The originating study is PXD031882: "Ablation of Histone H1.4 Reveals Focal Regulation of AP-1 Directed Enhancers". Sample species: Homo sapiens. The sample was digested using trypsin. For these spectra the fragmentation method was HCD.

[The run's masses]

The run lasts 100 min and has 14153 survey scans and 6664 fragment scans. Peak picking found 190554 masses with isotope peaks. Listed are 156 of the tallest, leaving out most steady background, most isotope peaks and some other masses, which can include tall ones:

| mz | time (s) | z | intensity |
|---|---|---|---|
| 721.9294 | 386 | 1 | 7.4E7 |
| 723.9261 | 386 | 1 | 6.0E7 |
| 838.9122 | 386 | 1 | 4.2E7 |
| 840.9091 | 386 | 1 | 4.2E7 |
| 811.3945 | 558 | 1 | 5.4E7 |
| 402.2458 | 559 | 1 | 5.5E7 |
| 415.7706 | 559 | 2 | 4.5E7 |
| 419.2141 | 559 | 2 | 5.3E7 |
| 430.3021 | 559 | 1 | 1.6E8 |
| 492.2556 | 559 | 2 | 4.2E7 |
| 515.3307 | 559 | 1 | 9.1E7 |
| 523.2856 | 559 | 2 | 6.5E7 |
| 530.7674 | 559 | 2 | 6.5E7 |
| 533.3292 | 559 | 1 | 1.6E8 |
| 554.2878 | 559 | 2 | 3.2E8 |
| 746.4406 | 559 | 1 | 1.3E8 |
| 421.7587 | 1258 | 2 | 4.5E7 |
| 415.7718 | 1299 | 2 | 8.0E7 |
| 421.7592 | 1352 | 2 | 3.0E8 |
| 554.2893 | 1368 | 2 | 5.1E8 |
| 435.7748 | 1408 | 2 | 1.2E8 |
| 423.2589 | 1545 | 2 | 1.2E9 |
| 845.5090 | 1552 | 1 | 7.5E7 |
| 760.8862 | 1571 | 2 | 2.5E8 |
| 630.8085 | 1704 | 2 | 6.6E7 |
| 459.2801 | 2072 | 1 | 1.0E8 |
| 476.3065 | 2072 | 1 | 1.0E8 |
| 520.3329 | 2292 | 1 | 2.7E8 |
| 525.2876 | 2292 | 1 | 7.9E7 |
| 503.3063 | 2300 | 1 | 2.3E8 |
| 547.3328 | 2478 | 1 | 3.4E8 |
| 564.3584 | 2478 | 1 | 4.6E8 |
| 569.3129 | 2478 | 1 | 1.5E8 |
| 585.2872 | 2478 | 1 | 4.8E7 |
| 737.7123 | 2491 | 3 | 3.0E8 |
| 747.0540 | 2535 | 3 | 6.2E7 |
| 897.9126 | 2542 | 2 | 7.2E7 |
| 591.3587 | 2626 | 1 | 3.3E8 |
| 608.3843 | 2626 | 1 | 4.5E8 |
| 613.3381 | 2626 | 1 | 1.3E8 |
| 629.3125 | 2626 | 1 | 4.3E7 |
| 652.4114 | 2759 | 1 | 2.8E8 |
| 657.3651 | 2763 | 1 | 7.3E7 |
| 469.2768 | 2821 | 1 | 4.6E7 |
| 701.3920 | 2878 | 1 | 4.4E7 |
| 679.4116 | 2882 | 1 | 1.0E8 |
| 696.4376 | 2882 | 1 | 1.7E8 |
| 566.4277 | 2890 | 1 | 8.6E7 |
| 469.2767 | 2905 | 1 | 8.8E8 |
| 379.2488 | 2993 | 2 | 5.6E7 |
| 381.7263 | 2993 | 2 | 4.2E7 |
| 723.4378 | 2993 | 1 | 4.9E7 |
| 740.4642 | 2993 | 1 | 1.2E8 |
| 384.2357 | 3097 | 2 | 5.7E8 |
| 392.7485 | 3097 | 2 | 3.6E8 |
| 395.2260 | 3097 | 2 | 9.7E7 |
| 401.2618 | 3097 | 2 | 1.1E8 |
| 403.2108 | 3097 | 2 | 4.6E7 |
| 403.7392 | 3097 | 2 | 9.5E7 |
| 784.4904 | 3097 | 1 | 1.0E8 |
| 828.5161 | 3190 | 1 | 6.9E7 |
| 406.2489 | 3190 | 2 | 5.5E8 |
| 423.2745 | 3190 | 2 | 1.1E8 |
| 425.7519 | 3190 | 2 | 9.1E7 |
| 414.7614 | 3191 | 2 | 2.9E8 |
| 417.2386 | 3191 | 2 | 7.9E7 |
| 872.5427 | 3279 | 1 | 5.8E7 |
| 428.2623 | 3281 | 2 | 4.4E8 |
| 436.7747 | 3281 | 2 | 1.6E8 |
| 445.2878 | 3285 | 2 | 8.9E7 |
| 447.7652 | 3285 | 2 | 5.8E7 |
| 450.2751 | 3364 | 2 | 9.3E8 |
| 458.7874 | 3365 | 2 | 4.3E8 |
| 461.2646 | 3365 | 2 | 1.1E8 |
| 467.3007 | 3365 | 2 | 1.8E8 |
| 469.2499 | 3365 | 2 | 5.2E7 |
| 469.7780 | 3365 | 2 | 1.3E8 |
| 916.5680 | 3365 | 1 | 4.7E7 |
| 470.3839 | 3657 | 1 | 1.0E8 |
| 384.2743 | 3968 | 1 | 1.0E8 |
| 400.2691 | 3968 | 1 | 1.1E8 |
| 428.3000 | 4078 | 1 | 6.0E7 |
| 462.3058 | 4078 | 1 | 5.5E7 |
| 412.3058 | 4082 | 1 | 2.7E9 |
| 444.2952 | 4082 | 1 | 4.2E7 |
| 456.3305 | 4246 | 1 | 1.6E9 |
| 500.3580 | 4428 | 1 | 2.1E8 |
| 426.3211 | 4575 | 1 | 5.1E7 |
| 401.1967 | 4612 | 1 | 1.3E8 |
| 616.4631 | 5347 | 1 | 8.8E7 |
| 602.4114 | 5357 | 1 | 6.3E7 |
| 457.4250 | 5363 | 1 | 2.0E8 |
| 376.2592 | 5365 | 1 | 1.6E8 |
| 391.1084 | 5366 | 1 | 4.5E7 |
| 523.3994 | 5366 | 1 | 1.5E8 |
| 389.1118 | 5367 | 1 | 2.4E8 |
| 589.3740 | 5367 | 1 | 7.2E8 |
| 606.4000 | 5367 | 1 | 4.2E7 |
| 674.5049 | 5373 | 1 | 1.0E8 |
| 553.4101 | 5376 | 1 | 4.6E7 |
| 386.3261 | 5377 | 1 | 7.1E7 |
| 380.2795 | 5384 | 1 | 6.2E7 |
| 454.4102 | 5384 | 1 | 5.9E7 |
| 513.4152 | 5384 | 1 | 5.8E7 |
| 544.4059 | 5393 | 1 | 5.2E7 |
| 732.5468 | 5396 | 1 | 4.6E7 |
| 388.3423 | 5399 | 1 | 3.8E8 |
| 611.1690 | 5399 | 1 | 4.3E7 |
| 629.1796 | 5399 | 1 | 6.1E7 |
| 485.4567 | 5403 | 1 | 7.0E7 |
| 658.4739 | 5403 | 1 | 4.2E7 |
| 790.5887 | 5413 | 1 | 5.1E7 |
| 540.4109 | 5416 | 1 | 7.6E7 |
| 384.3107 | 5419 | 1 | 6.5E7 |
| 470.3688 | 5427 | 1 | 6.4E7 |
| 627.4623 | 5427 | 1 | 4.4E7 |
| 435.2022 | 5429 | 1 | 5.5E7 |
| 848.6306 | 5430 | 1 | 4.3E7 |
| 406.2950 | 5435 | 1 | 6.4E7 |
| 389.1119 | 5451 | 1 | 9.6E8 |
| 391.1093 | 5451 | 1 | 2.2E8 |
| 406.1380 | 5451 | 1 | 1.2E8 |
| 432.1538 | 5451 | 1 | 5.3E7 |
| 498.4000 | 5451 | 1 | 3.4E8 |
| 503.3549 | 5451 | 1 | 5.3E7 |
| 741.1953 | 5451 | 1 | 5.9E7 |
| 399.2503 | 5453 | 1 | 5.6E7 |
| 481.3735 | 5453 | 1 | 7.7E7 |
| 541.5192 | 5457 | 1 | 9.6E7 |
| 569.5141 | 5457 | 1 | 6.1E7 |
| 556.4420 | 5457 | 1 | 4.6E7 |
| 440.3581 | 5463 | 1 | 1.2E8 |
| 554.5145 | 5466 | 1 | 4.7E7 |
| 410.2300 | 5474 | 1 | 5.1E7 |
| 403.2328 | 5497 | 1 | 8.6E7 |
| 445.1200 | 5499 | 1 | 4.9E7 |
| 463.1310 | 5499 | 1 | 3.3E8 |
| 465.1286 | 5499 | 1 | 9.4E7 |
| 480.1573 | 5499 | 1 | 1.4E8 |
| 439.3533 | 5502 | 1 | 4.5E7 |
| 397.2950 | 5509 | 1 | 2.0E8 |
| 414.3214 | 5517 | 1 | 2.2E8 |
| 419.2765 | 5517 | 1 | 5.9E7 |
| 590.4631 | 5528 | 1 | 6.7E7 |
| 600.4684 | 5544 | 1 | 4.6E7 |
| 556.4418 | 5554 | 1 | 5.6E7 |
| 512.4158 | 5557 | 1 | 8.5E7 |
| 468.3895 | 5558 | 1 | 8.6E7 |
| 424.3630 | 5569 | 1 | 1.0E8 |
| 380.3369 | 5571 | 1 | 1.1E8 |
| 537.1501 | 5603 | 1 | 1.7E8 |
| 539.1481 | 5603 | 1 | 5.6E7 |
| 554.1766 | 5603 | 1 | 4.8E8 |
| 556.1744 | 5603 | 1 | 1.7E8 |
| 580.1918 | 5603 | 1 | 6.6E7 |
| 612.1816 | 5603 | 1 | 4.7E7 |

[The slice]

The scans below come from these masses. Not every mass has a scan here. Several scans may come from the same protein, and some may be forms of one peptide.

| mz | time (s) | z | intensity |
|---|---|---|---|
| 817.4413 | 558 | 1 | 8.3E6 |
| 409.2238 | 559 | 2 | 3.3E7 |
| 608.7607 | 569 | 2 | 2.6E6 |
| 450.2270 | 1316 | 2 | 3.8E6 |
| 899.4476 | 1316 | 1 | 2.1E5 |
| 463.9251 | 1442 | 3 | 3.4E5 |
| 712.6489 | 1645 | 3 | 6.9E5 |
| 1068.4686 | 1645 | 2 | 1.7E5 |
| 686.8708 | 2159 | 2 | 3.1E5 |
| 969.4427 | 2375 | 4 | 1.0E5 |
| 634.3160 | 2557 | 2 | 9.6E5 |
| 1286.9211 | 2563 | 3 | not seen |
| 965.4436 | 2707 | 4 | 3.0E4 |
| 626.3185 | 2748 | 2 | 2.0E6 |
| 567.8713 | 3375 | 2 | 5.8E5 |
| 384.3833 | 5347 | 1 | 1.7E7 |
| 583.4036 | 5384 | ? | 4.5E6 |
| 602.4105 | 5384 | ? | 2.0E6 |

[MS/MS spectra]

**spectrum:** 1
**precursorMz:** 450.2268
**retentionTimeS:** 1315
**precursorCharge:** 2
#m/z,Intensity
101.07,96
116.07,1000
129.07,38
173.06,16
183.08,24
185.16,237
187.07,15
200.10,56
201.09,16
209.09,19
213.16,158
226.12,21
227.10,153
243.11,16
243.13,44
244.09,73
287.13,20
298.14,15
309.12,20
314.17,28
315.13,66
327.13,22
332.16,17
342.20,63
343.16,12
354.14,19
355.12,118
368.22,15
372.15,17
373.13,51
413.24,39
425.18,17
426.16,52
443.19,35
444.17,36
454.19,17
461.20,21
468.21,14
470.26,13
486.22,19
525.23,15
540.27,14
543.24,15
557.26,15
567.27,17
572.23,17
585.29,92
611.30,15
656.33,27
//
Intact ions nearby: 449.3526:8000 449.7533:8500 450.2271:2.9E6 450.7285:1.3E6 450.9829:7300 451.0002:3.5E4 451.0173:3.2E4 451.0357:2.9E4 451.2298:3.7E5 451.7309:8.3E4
Ion assignments:
y1: 116.07
b2: 213.16
b3: 342.20
b4: 413.24
b5: 470.26
b6: 585.29
b7: 656.33
y2-H2O: 226.12
y2-NH3: 227.10
y3-NH3: 298.14
b6-H2O: 567.27
a2: 185.16
internal-AG: 129.07
internal-GD: 173.06
internal-EA-H2O: 183.08
internal-DA: 187.07
internal-AQ: 200.10
internal-EA: 201.09
internal-LE: 243.13
internal-AGD: 244.09
internal-LEA: 314.17
internal-DAQ: 315.13
internal-GDAQ: 372.15
internal-EAGD: 373.13
imm(Q): 101.07
Sequences that fit:
  VLEAGDAQP (0.99)

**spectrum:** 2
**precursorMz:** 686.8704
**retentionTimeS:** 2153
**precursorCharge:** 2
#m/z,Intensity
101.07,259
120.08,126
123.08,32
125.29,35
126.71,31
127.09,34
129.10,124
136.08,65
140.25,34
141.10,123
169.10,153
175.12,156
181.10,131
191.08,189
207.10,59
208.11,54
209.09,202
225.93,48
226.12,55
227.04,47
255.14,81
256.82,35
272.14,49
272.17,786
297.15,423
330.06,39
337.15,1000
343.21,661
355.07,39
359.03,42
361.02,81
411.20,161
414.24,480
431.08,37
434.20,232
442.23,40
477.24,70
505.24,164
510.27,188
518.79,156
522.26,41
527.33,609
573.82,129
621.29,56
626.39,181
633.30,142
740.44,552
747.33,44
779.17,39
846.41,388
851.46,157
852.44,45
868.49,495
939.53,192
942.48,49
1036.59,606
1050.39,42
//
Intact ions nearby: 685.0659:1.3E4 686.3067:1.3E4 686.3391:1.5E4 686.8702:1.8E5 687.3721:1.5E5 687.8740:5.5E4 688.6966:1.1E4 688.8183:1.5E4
Ion assignments:
y1: 175.12
y2: 272.17
y3: 343.21
y4: 414.24
y5: 527.33
y6: 626.39
y7: 740.44
y8: 868.49
y9: 939.53
y10: 1036.59
y10++: 518.79
b2: 209.09
b3: 337.15
b4: 434.20
b5: 505.24
b6: 633.30
b7: 747.33
b8: 846.41
y2-NH3: 255.14
y8-NH3: 851.46
b2-H2O: 191.08
b9-NH3: 942.48
a2: 181.10
a5: 477.24
internal-PA-CO: 141.10
internal-PA: 169.10
internal-PQ: 226.12
internal-QPA: 297.15
internal-PAQN: 411.20
imm(Q): 101.07
Sequences that fit:
  (pyro)-QPQPAQNVLAAPR (0.99)

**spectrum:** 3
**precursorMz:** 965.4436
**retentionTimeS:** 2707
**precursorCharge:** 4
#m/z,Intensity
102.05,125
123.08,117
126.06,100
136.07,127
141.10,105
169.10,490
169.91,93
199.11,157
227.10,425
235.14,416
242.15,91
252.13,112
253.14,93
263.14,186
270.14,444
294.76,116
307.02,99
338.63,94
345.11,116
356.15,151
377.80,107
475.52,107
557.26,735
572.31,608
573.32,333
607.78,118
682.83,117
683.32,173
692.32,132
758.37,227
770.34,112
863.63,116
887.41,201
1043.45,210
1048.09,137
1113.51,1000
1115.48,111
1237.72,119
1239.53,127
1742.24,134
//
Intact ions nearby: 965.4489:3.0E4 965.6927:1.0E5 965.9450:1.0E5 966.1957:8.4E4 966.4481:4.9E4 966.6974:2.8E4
Ion assignments:
y5: 572.31
y7: 758.37
y8: 887.41
y10: 1113.51
y10++: 557.26
y11++: 607.78
b2: 263.14
y13-NH3++: 683.32
a2: 235.14
internal-PA-CO: 141.10
internal-PA: 169.10
internal-TP: 199.11
internal-EP: 227.10
internal-PAT-H2O: 252.13
internal-PAT: 270.14
imm(E): 102.05
imm(Y): 136.07
Sequences that fit:
  YVEPPEM(ox)IGPMRPEQFSDEVEPATPEEGEPATQR (0.30)
  YVEPPEMIGPM(ox)RPEQFSDEVEPATPEEGEPATQR (0.30)
Same sequence; the site is what is uncertain.

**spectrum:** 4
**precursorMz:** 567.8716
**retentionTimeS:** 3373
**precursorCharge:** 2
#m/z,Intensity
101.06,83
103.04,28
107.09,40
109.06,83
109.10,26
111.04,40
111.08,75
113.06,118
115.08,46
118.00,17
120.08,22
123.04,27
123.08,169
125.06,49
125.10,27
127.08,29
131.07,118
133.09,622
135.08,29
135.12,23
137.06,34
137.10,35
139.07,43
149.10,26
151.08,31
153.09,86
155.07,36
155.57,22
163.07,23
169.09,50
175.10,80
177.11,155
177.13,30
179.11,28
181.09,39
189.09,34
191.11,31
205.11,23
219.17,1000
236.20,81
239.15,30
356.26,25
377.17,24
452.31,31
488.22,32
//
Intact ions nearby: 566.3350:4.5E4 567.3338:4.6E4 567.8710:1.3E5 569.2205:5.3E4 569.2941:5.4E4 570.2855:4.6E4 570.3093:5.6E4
Ion assignments: none
Sequences that fit: no peptide assigned

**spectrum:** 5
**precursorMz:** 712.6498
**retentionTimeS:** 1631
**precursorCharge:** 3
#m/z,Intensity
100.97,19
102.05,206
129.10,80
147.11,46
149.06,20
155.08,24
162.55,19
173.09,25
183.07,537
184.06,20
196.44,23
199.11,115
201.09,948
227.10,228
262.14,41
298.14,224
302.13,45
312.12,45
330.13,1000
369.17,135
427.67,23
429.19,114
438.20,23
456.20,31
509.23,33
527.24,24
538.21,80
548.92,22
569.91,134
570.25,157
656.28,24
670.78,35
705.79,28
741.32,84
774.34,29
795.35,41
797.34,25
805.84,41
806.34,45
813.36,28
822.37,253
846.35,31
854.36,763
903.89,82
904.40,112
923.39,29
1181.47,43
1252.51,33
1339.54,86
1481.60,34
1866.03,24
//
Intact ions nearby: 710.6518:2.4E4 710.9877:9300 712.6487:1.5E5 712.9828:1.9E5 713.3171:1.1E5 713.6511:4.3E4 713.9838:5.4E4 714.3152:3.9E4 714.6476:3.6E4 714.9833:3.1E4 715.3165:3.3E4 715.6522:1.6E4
Ion assignments:
y1: 147.11
y2: 262.14
y4: 538.21
y6: 795.35
y7: 923.39
y10: 1252.51
y11: 1339.54
y13++: 741.32
y14++: 805.84
y15++: 854.36
y16++: 903.89
b2: 201.09
b3: 330.13
b4: 429.19
y1-H2O: 129.10
y15-CH4SO++: 822.37
b2-H2O: 183.07
b3-H2O: 312.12
a1: 102.05
a2: 173.09
a3: 302.13
internal-PE-CO: 199.11
internal-PE: 227.10
internal-PEA: 298.14
internal-PEAA: 369.17
internal-PEAAS: 456.20
internal-PEAASA: 527.24
y14++ isotope: 806.34
y16++ isotope: 904.40
Sequences that fit:
  (ac)-SAEVPEAASAEEQKEM(ox)EDK (0.99)

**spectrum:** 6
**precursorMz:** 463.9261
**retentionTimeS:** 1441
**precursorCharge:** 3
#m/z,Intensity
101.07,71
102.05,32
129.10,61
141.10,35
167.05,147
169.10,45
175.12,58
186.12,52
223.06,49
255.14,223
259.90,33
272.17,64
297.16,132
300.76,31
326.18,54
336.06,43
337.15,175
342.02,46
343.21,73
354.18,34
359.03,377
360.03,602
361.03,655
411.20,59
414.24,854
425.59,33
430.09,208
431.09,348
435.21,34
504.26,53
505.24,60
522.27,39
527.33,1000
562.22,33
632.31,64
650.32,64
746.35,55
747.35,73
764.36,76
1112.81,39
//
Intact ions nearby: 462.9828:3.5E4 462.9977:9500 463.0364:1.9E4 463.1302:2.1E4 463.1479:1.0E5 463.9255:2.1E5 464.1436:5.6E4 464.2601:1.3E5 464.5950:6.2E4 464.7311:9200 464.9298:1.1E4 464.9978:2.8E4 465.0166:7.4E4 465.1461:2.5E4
Compared with scan 2, this peptide measures about 17.03 Da heavier. Shared peaks include that scan's y1, y2, y3, y4 and y5. Moved by the same mass: scan 2's b3 to 354.18, b5 to 522.27, b6 to 650.32, b7 to 764.36.
Ion assignments:
y1: 175.12
y2: 272.17
y3: 343.21
y4: 414.24
y5: 527.33
b3: 354.18
b5: 522.27
b6: 650.32
b7: 764.36
y2-NH3: 255.14
b3-NH3: 337.15
b5-H2O: 504.26
b5-NH3: 505.24
b6-H2O: 632.31
b7-H2O: 746.35
b7-NH3: 747.35
a1: 101.07
a3: 326.18
internal-PA-CO: 141.10
internal-PA: 169.10
internal-QPA: 297.16
internal-PAQN: 411.20
Sequences that fit:
  QPQPAQNVLAAPR (0.99)

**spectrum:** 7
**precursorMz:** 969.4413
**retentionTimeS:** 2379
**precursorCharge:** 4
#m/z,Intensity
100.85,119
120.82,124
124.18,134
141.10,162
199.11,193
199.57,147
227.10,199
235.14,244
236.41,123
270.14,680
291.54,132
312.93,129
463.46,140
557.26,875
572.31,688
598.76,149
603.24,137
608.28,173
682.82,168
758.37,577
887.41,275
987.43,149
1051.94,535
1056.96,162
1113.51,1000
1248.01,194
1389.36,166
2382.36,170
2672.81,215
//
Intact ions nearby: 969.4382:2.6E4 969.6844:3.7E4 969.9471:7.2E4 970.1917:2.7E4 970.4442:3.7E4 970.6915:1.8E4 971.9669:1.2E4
Ion assignments:
y5: 572.31
y7: 758.37
y8: 887.41
y10: 1113.51
y10++: 557.26
y13-H2O++: 682.82
a2: 235.14
internal-TP: 199.11
internal-EP: 227.10
internal-PAT: 270.14
Sequences that fit:
  YVEPPEM(ox)IGPM(ox)RPEQFSDEVEPATPEEGEPATQR (0.55)

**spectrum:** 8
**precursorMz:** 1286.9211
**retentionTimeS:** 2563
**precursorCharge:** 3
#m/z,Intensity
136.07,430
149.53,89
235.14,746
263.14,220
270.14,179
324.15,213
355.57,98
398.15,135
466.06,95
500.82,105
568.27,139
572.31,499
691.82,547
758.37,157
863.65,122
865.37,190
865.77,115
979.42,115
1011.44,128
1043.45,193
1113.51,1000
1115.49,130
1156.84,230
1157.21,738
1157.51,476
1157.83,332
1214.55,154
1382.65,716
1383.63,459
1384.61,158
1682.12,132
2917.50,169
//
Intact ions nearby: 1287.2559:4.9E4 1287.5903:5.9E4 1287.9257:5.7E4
Ion assignments:
y5: 572.31
y7: 758.37
y10: 1113.51
y11: 1214.55
y13: 1382.65
y13++: 691.82
b2: 263.14
b5-H2O: 568.27
a2: 235.14
internal-PAT: 270.14
internal-EPP: 324.15
imm(Y): 136.07
Sequences that fit:
  YVEPPEM(ox)IGPMRPEQFSDEVEPATPEEGEPATQR (0.30)
  YVEPPEMIGPM(ox)RPEQFSDEVEPATPEEGEPATQR (0.25)
Same sequence; the site is what is uncertain.

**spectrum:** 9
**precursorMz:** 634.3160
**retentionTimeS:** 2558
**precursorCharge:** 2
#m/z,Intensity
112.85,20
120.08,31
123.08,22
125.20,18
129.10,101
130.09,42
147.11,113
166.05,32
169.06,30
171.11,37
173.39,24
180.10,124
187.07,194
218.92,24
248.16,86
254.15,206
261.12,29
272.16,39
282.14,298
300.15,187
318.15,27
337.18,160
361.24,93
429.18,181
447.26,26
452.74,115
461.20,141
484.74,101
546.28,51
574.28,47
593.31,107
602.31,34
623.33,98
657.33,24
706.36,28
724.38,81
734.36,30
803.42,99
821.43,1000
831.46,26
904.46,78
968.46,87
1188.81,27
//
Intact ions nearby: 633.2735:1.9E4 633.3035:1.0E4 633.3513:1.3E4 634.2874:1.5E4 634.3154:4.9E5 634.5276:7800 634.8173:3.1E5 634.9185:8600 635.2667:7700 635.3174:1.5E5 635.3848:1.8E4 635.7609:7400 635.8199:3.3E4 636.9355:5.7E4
Ion assignments:
y1: 147.11
y2: 248.16
y3: 361.24
y5: 623.33
y6: 724.38
y7: 821.43
y8: 968.46
y8++: 484.74
b2: 187.07
b3: 300.15
y1-H2O: 129.10
y1-NH3: 130.09
y8-CH4SO: 904.46
y8-CH4SO++: 452.74
b2-H2O: 169.06
b3-H2O: 282.14
b4-H2O: 429.18
a3: 272.16
internal-GI: 171.11
internal-IM(ox): 261.12
internal-PTFD: 461.20
internal-PTFDL: 574.28
imm(F): 120.08
Sequences that fit:
  EGIM(ox)PTFDLTK (0.99)

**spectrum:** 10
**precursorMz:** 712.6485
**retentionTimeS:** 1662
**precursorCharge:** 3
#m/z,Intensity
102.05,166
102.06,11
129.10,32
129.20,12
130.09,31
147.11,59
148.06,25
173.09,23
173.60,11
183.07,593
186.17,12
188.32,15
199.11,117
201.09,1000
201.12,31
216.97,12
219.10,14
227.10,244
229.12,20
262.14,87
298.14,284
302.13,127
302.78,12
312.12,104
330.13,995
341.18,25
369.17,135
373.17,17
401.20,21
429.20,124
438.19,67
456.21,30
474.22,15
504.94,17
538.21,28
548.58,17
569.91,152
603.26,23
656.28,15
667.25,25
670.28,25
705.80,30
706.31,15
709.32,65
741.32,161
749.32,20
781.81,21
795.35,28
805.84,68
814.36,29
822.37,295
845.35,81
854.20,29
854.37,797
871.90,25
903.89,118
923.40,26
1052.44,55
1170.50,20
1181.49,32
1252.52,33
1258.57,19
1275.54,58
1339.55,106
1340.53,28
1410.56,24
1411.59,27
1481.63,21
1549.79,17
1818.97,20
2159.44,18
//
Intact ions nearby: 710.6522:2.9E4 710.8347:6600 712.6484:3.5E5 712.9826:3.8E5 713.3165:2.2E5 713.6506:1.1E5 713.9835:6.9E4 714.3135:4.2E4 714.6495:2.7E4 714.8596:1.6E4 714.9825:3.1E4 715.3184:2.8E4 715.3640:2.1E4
The same precursor as scan 5. Shared peaks include scan 5's y6, y7, y10, y11, y13++, y14++, y15++ and y16++.
Ion assignments:
y1: 147.11
y2: 262.14
y4: 538.21
y5: 667.25
y6: 795.35
y7: 923.40
y8: 1052.44
y9: 1181.49
y10: 1252.52
y11: 1339.55
y11++: 670.28
y12++: 705.80
y13: 1481.63
y13++: 741.32
y14++: 805.84
y15++: 854.37
y16++: 903.89
b2: 201.09
b3: 330.13
b4: 429.20
y1-H2O: 129.10
y1-NH3: 130.09
y3-H2O: 373.17
y4-CH4SO: 474.22
y5-CH4SO: 603.26
y13-CH4SO++: 709.32
y15-CH4SO++: 822.37
y15-H2O++: 845.35
y16-CH4SO++: 871.90
b2-H2O: 183.07
b3-H2O: 312.12
a1: 102.05
a2: 173.09
a3: 302.13
a4: 401.20
internal-PE-CO: 199.11
internal-EV-CO: 201.12
internal-PE: 227.10
internal-EV: 229.12
internal-PEA: 298.14
internal-PEAA: 369.17
internal-PEAAS: 456.21
Sequences that fit:
  (ac)-SAEVPEAASAEEQKEM(ox)EDK (0.99)

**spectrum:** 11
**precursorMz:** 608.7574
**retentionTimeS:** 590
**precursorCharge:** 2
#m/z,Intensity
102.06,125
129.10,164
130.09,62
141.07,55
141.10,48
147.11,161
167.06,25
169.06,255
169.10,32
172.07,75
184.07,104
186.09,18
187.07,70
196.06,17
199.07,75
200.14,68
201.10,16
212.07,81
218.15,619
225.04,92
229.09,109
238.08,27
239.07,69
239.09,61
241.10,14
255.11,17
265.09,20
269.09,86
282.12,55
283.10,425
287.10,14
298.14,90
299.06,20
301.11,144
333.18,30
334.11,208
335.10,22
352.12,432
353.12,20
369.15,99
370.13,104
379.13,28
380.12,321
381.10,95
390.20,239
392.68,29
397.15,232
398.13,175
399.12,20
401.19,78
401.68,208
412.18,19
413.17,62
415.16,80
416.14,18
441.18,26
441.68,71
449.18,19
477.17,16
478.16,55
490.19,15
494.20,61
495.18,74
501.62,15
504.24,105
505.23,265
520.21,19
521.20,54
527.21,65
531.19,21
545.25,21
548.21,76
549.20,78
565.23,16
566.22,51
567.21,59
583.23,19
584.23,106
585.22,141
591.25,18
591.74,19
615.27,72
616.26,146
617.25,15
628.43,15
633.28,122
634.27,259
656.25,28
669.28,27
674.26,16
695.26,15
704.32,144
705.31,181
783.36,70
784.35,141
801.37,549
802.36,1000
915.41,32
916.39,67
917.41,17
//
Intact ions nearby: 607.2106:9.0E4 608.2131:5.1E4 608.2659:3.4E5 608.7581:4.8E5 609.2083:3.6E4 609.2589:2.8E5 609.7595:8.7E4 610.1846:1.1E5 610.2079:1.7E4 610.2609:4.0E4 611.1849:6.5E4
Ion assignments:
y1: 147.11
y2: 218.15
y3: 333.18
y4: 390.20
y5: 504.24
y6: 633.28
y7: 704.32
y8: 801.37
y8++: 401.19
b2: 187.07
b3: 301.11
b4: 416.14
b6: 584.23
y1-H2O: 129.10
y1-NH3: 130.09
y2-H2O: 200.14
y6-H2O: 615.27
y6-NH3: 616.26
y8-H2O: 783.36
y8-NH3: 784.35
y8-NH3++: 392.68
b2-H2O: 169.06
b3-H2O: 283.10
b4-H2O: 398.13
b4-NH3: 399.12
b5-H2O: 495.18
b6-H2O: 566.22
b6-NH3: 567.21
b7-H2O: 695.26
a1: 102.06
internal-PA-CO: 141.10
internal-PA: 169.10
internal-GN: 172.07
internal-GNN(deam): 287.10
internal-PAE: 298.14
internal-PAEN: 412.18
internal-N(deam)PAE: 413.17
Sequences that fit:
  EGNN(deam)PAENGDAK (0.60)
  EGNNPAEN(deam)GDAK (0.40)
Same sequence; the site is what is uncertain.

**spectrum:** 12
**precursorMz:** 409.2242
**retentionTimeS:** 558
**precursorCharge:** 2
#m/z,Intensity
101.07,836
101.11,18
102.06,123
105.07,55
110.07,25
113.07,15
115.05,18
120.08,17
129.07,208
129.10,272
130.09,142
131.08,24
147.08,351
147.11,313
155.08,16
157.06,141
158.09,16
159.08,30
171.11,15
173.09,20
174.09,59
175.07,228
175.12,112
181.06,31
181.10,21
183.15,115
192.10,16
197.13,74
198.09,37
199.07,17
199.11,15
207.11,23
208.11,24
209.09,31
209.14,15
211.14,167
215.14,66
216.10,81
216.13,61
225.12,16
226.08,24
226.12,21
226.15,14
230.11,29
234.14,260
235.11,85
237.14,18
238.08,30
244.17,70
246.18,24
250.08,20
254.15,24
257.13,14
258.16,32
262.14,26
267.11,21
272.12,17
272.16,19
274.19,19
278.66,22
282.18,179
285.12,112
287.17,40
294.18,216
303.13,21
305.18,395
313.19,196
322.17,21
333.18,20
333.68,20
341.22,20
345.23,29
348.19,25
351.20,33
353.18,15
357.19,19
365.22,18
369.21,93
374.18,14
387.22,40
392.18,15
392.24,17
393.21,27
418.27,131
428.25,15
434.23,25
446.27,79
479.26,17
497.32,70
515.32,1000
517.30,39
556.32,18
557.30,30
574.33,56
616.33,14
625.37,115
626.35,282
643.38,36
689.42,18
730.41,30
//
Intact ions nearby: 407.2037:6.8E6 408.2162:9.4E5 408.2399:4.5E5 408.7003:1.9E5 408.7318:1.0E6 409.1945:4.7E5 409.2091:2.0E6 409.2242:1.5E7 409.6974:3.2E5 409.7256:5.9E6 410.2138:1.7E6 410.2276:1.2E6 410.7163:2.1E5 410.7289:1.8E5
Ion assignments:
y1: 147.11
y2: 234.14
y3: 305.18
y4: 418.27
y5: 515.32
y5++: 258.16
y6: 643.38
y7: 730.41
b2: 175.07
b3: 303.13
y1-H2O: 129.10
y1-NH3: 130.09
y2-H2O: 216.13
y3-H2O: 287.17
y6-H2O: 625.37
y6-NH3: 626.35
y6-H2O++: 313.19
y7-NH3++: 357.19
b2-H2O: 157.06
b3-H2O: 285.12
a2: 147.08
internal-AS-CO: 131.08
internal-AS: 159.08
internal-PL-CO: 183.15
internal-SQ-H2O: 198.09
internal-PL: 211.14
internal-SQ: 216.10
internal-QP: 226.12
internal-LAS-H2O: 254.15
internal-LAS: 272.16
internal-PLA: 282.18
internal-PLAS: 369.21
imm(Q): 101.07
imm(K): 101.11
Sequences that fit:
  SSQPLASK (0.99)

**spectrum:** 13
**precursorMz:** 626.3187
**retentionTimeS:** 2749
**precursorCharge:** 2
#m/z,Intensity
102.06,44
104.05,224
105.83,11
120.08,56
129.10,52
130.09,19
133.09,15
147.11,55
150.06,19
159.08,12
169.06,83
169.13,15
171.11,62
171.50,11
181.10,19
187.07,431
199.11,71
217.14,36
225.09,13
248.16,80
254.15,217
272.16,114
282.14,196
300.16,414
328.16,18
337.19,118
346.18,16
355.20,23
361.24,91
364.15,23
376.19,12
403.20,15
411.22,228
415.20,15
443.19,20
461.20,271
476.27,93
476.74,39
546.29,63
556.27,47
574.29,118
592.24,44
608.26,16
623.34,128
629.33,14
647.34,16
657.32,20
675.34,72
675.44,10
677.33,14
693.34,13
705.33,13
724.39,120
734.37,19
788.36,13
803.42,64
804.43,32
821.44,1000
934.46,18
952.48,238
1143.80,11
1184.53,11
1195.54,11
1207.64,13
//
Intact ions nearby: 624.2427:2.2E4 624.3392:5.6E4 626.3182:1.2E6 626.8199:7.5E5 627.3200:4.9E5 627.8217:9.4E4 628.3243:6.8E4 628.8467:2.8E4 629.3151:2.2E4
Compared with scan 9, this peptide measures about 15.99 Da lighter. The peaks in common include that scan's b2, b3, y1, y2, y3, y5, y6 and y7. Moved by the same mass, divided by the ion's charge: that scan's y8 to 952.48, y8++ to 476.74.
Ion assignments:
y1: 147.11
y2: 248.16
y3: 361.24
y4: 476.27
y5: 623.34
y6: 724.39
y7: 821.44
y7++: 411.22
y8: 952.48
y8++: 476.74
b2: 187.07
b3: 300.16
y1-H2O: 129.10
y1-NH3: 130.09
y7-H2O: 803.42
b2-H2O: 169.06
b3-H2O: 282.14
a1: 102.06
a2: 159.08
a3: 272.16
internal-GI: 171.11
internal-PT-H2O: 181.10
internal-PT: 199.11
internal-TFD: 364.15
internal-FDL: 376.19
internal-PTFD: 461.20
internal-PTFDL: 574.29
imm(M): 104.05
imm(F): 120.08
Sequences that fit:
  EGIMPTFDLTK (0.99)

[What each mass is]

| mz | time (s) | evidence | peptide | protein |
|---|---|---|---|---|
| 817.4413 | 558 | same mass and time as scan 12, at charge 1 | SSQPLASK | HMGA1 |
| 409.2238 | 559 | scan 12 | SSQPLASK | HMGA1 |
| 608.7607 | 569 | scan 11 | EGNN(deam)PAENGDAK (site uncertain) | HMGN2 |
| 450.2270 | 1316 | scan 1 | VLEAGDAQP | PAGE2 (or a close relative) |
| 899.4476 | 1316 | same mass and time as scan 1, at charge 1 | VLEAGDAQP | PAGE2 (or a close relative) |
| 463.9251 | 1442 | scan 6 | QPQPAQNVLAAPR | POLR2M |
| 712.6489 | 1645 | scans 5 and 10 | (ac)-SAEVPEAASAEEQKEM(ox)EDK | ARPP19 |
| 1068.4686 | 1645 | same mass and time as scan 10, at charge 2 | (ac)-SAEVPEAASAEEQKEM(ox)EDK | ARPP19 |
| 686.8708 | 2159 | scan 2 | (pyro)-QPQPAQNVLAAPR | POLR2M |
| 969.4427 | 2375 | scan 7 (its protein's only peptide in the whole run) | YVEPPEM(ox)IGPM(ox)RPEQFSDEVEPATPEEGEPATQR (uncertain) | GAGE13 (or a close relative), if the peptide is right (rests on one peptide) |
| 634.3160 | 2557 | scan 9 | EGIM(ox)PTFDLTK | PAGE2 (or a close relative) |
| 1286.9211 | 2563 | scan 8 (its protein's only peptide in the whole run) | YVEPPEM(ox)IGPMRPEQFSDEVEPATPEEGEPATQR (only a guess) | GAGE13 (or a close relative), if the peptide is right (rests on one peptide) |
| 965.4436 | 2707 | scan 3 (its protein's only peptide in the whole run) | YVEPPEM(ox)IGPMRPEQFSDEVEPATPEEGEPATQR (only a guess) | GAGE13 (or a close relative), if the peptide is right (rests on one peptide) |
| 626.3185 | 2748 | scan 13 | EGIMPTFDLTK | PAGE2 (or a close relative) |
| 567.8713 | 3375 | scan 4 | unknown | - |
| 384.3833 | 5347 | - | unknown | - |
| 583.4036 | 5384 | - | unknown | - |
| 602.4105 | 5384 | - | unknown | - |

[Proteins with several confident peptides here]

- Scans 1, 9 and 13: 2 peptides of P antigen family member 2 (PAGE2, Q7Z2X7). These scans cover residues 92-111 of its 111 residues. Each could also come from a close relative.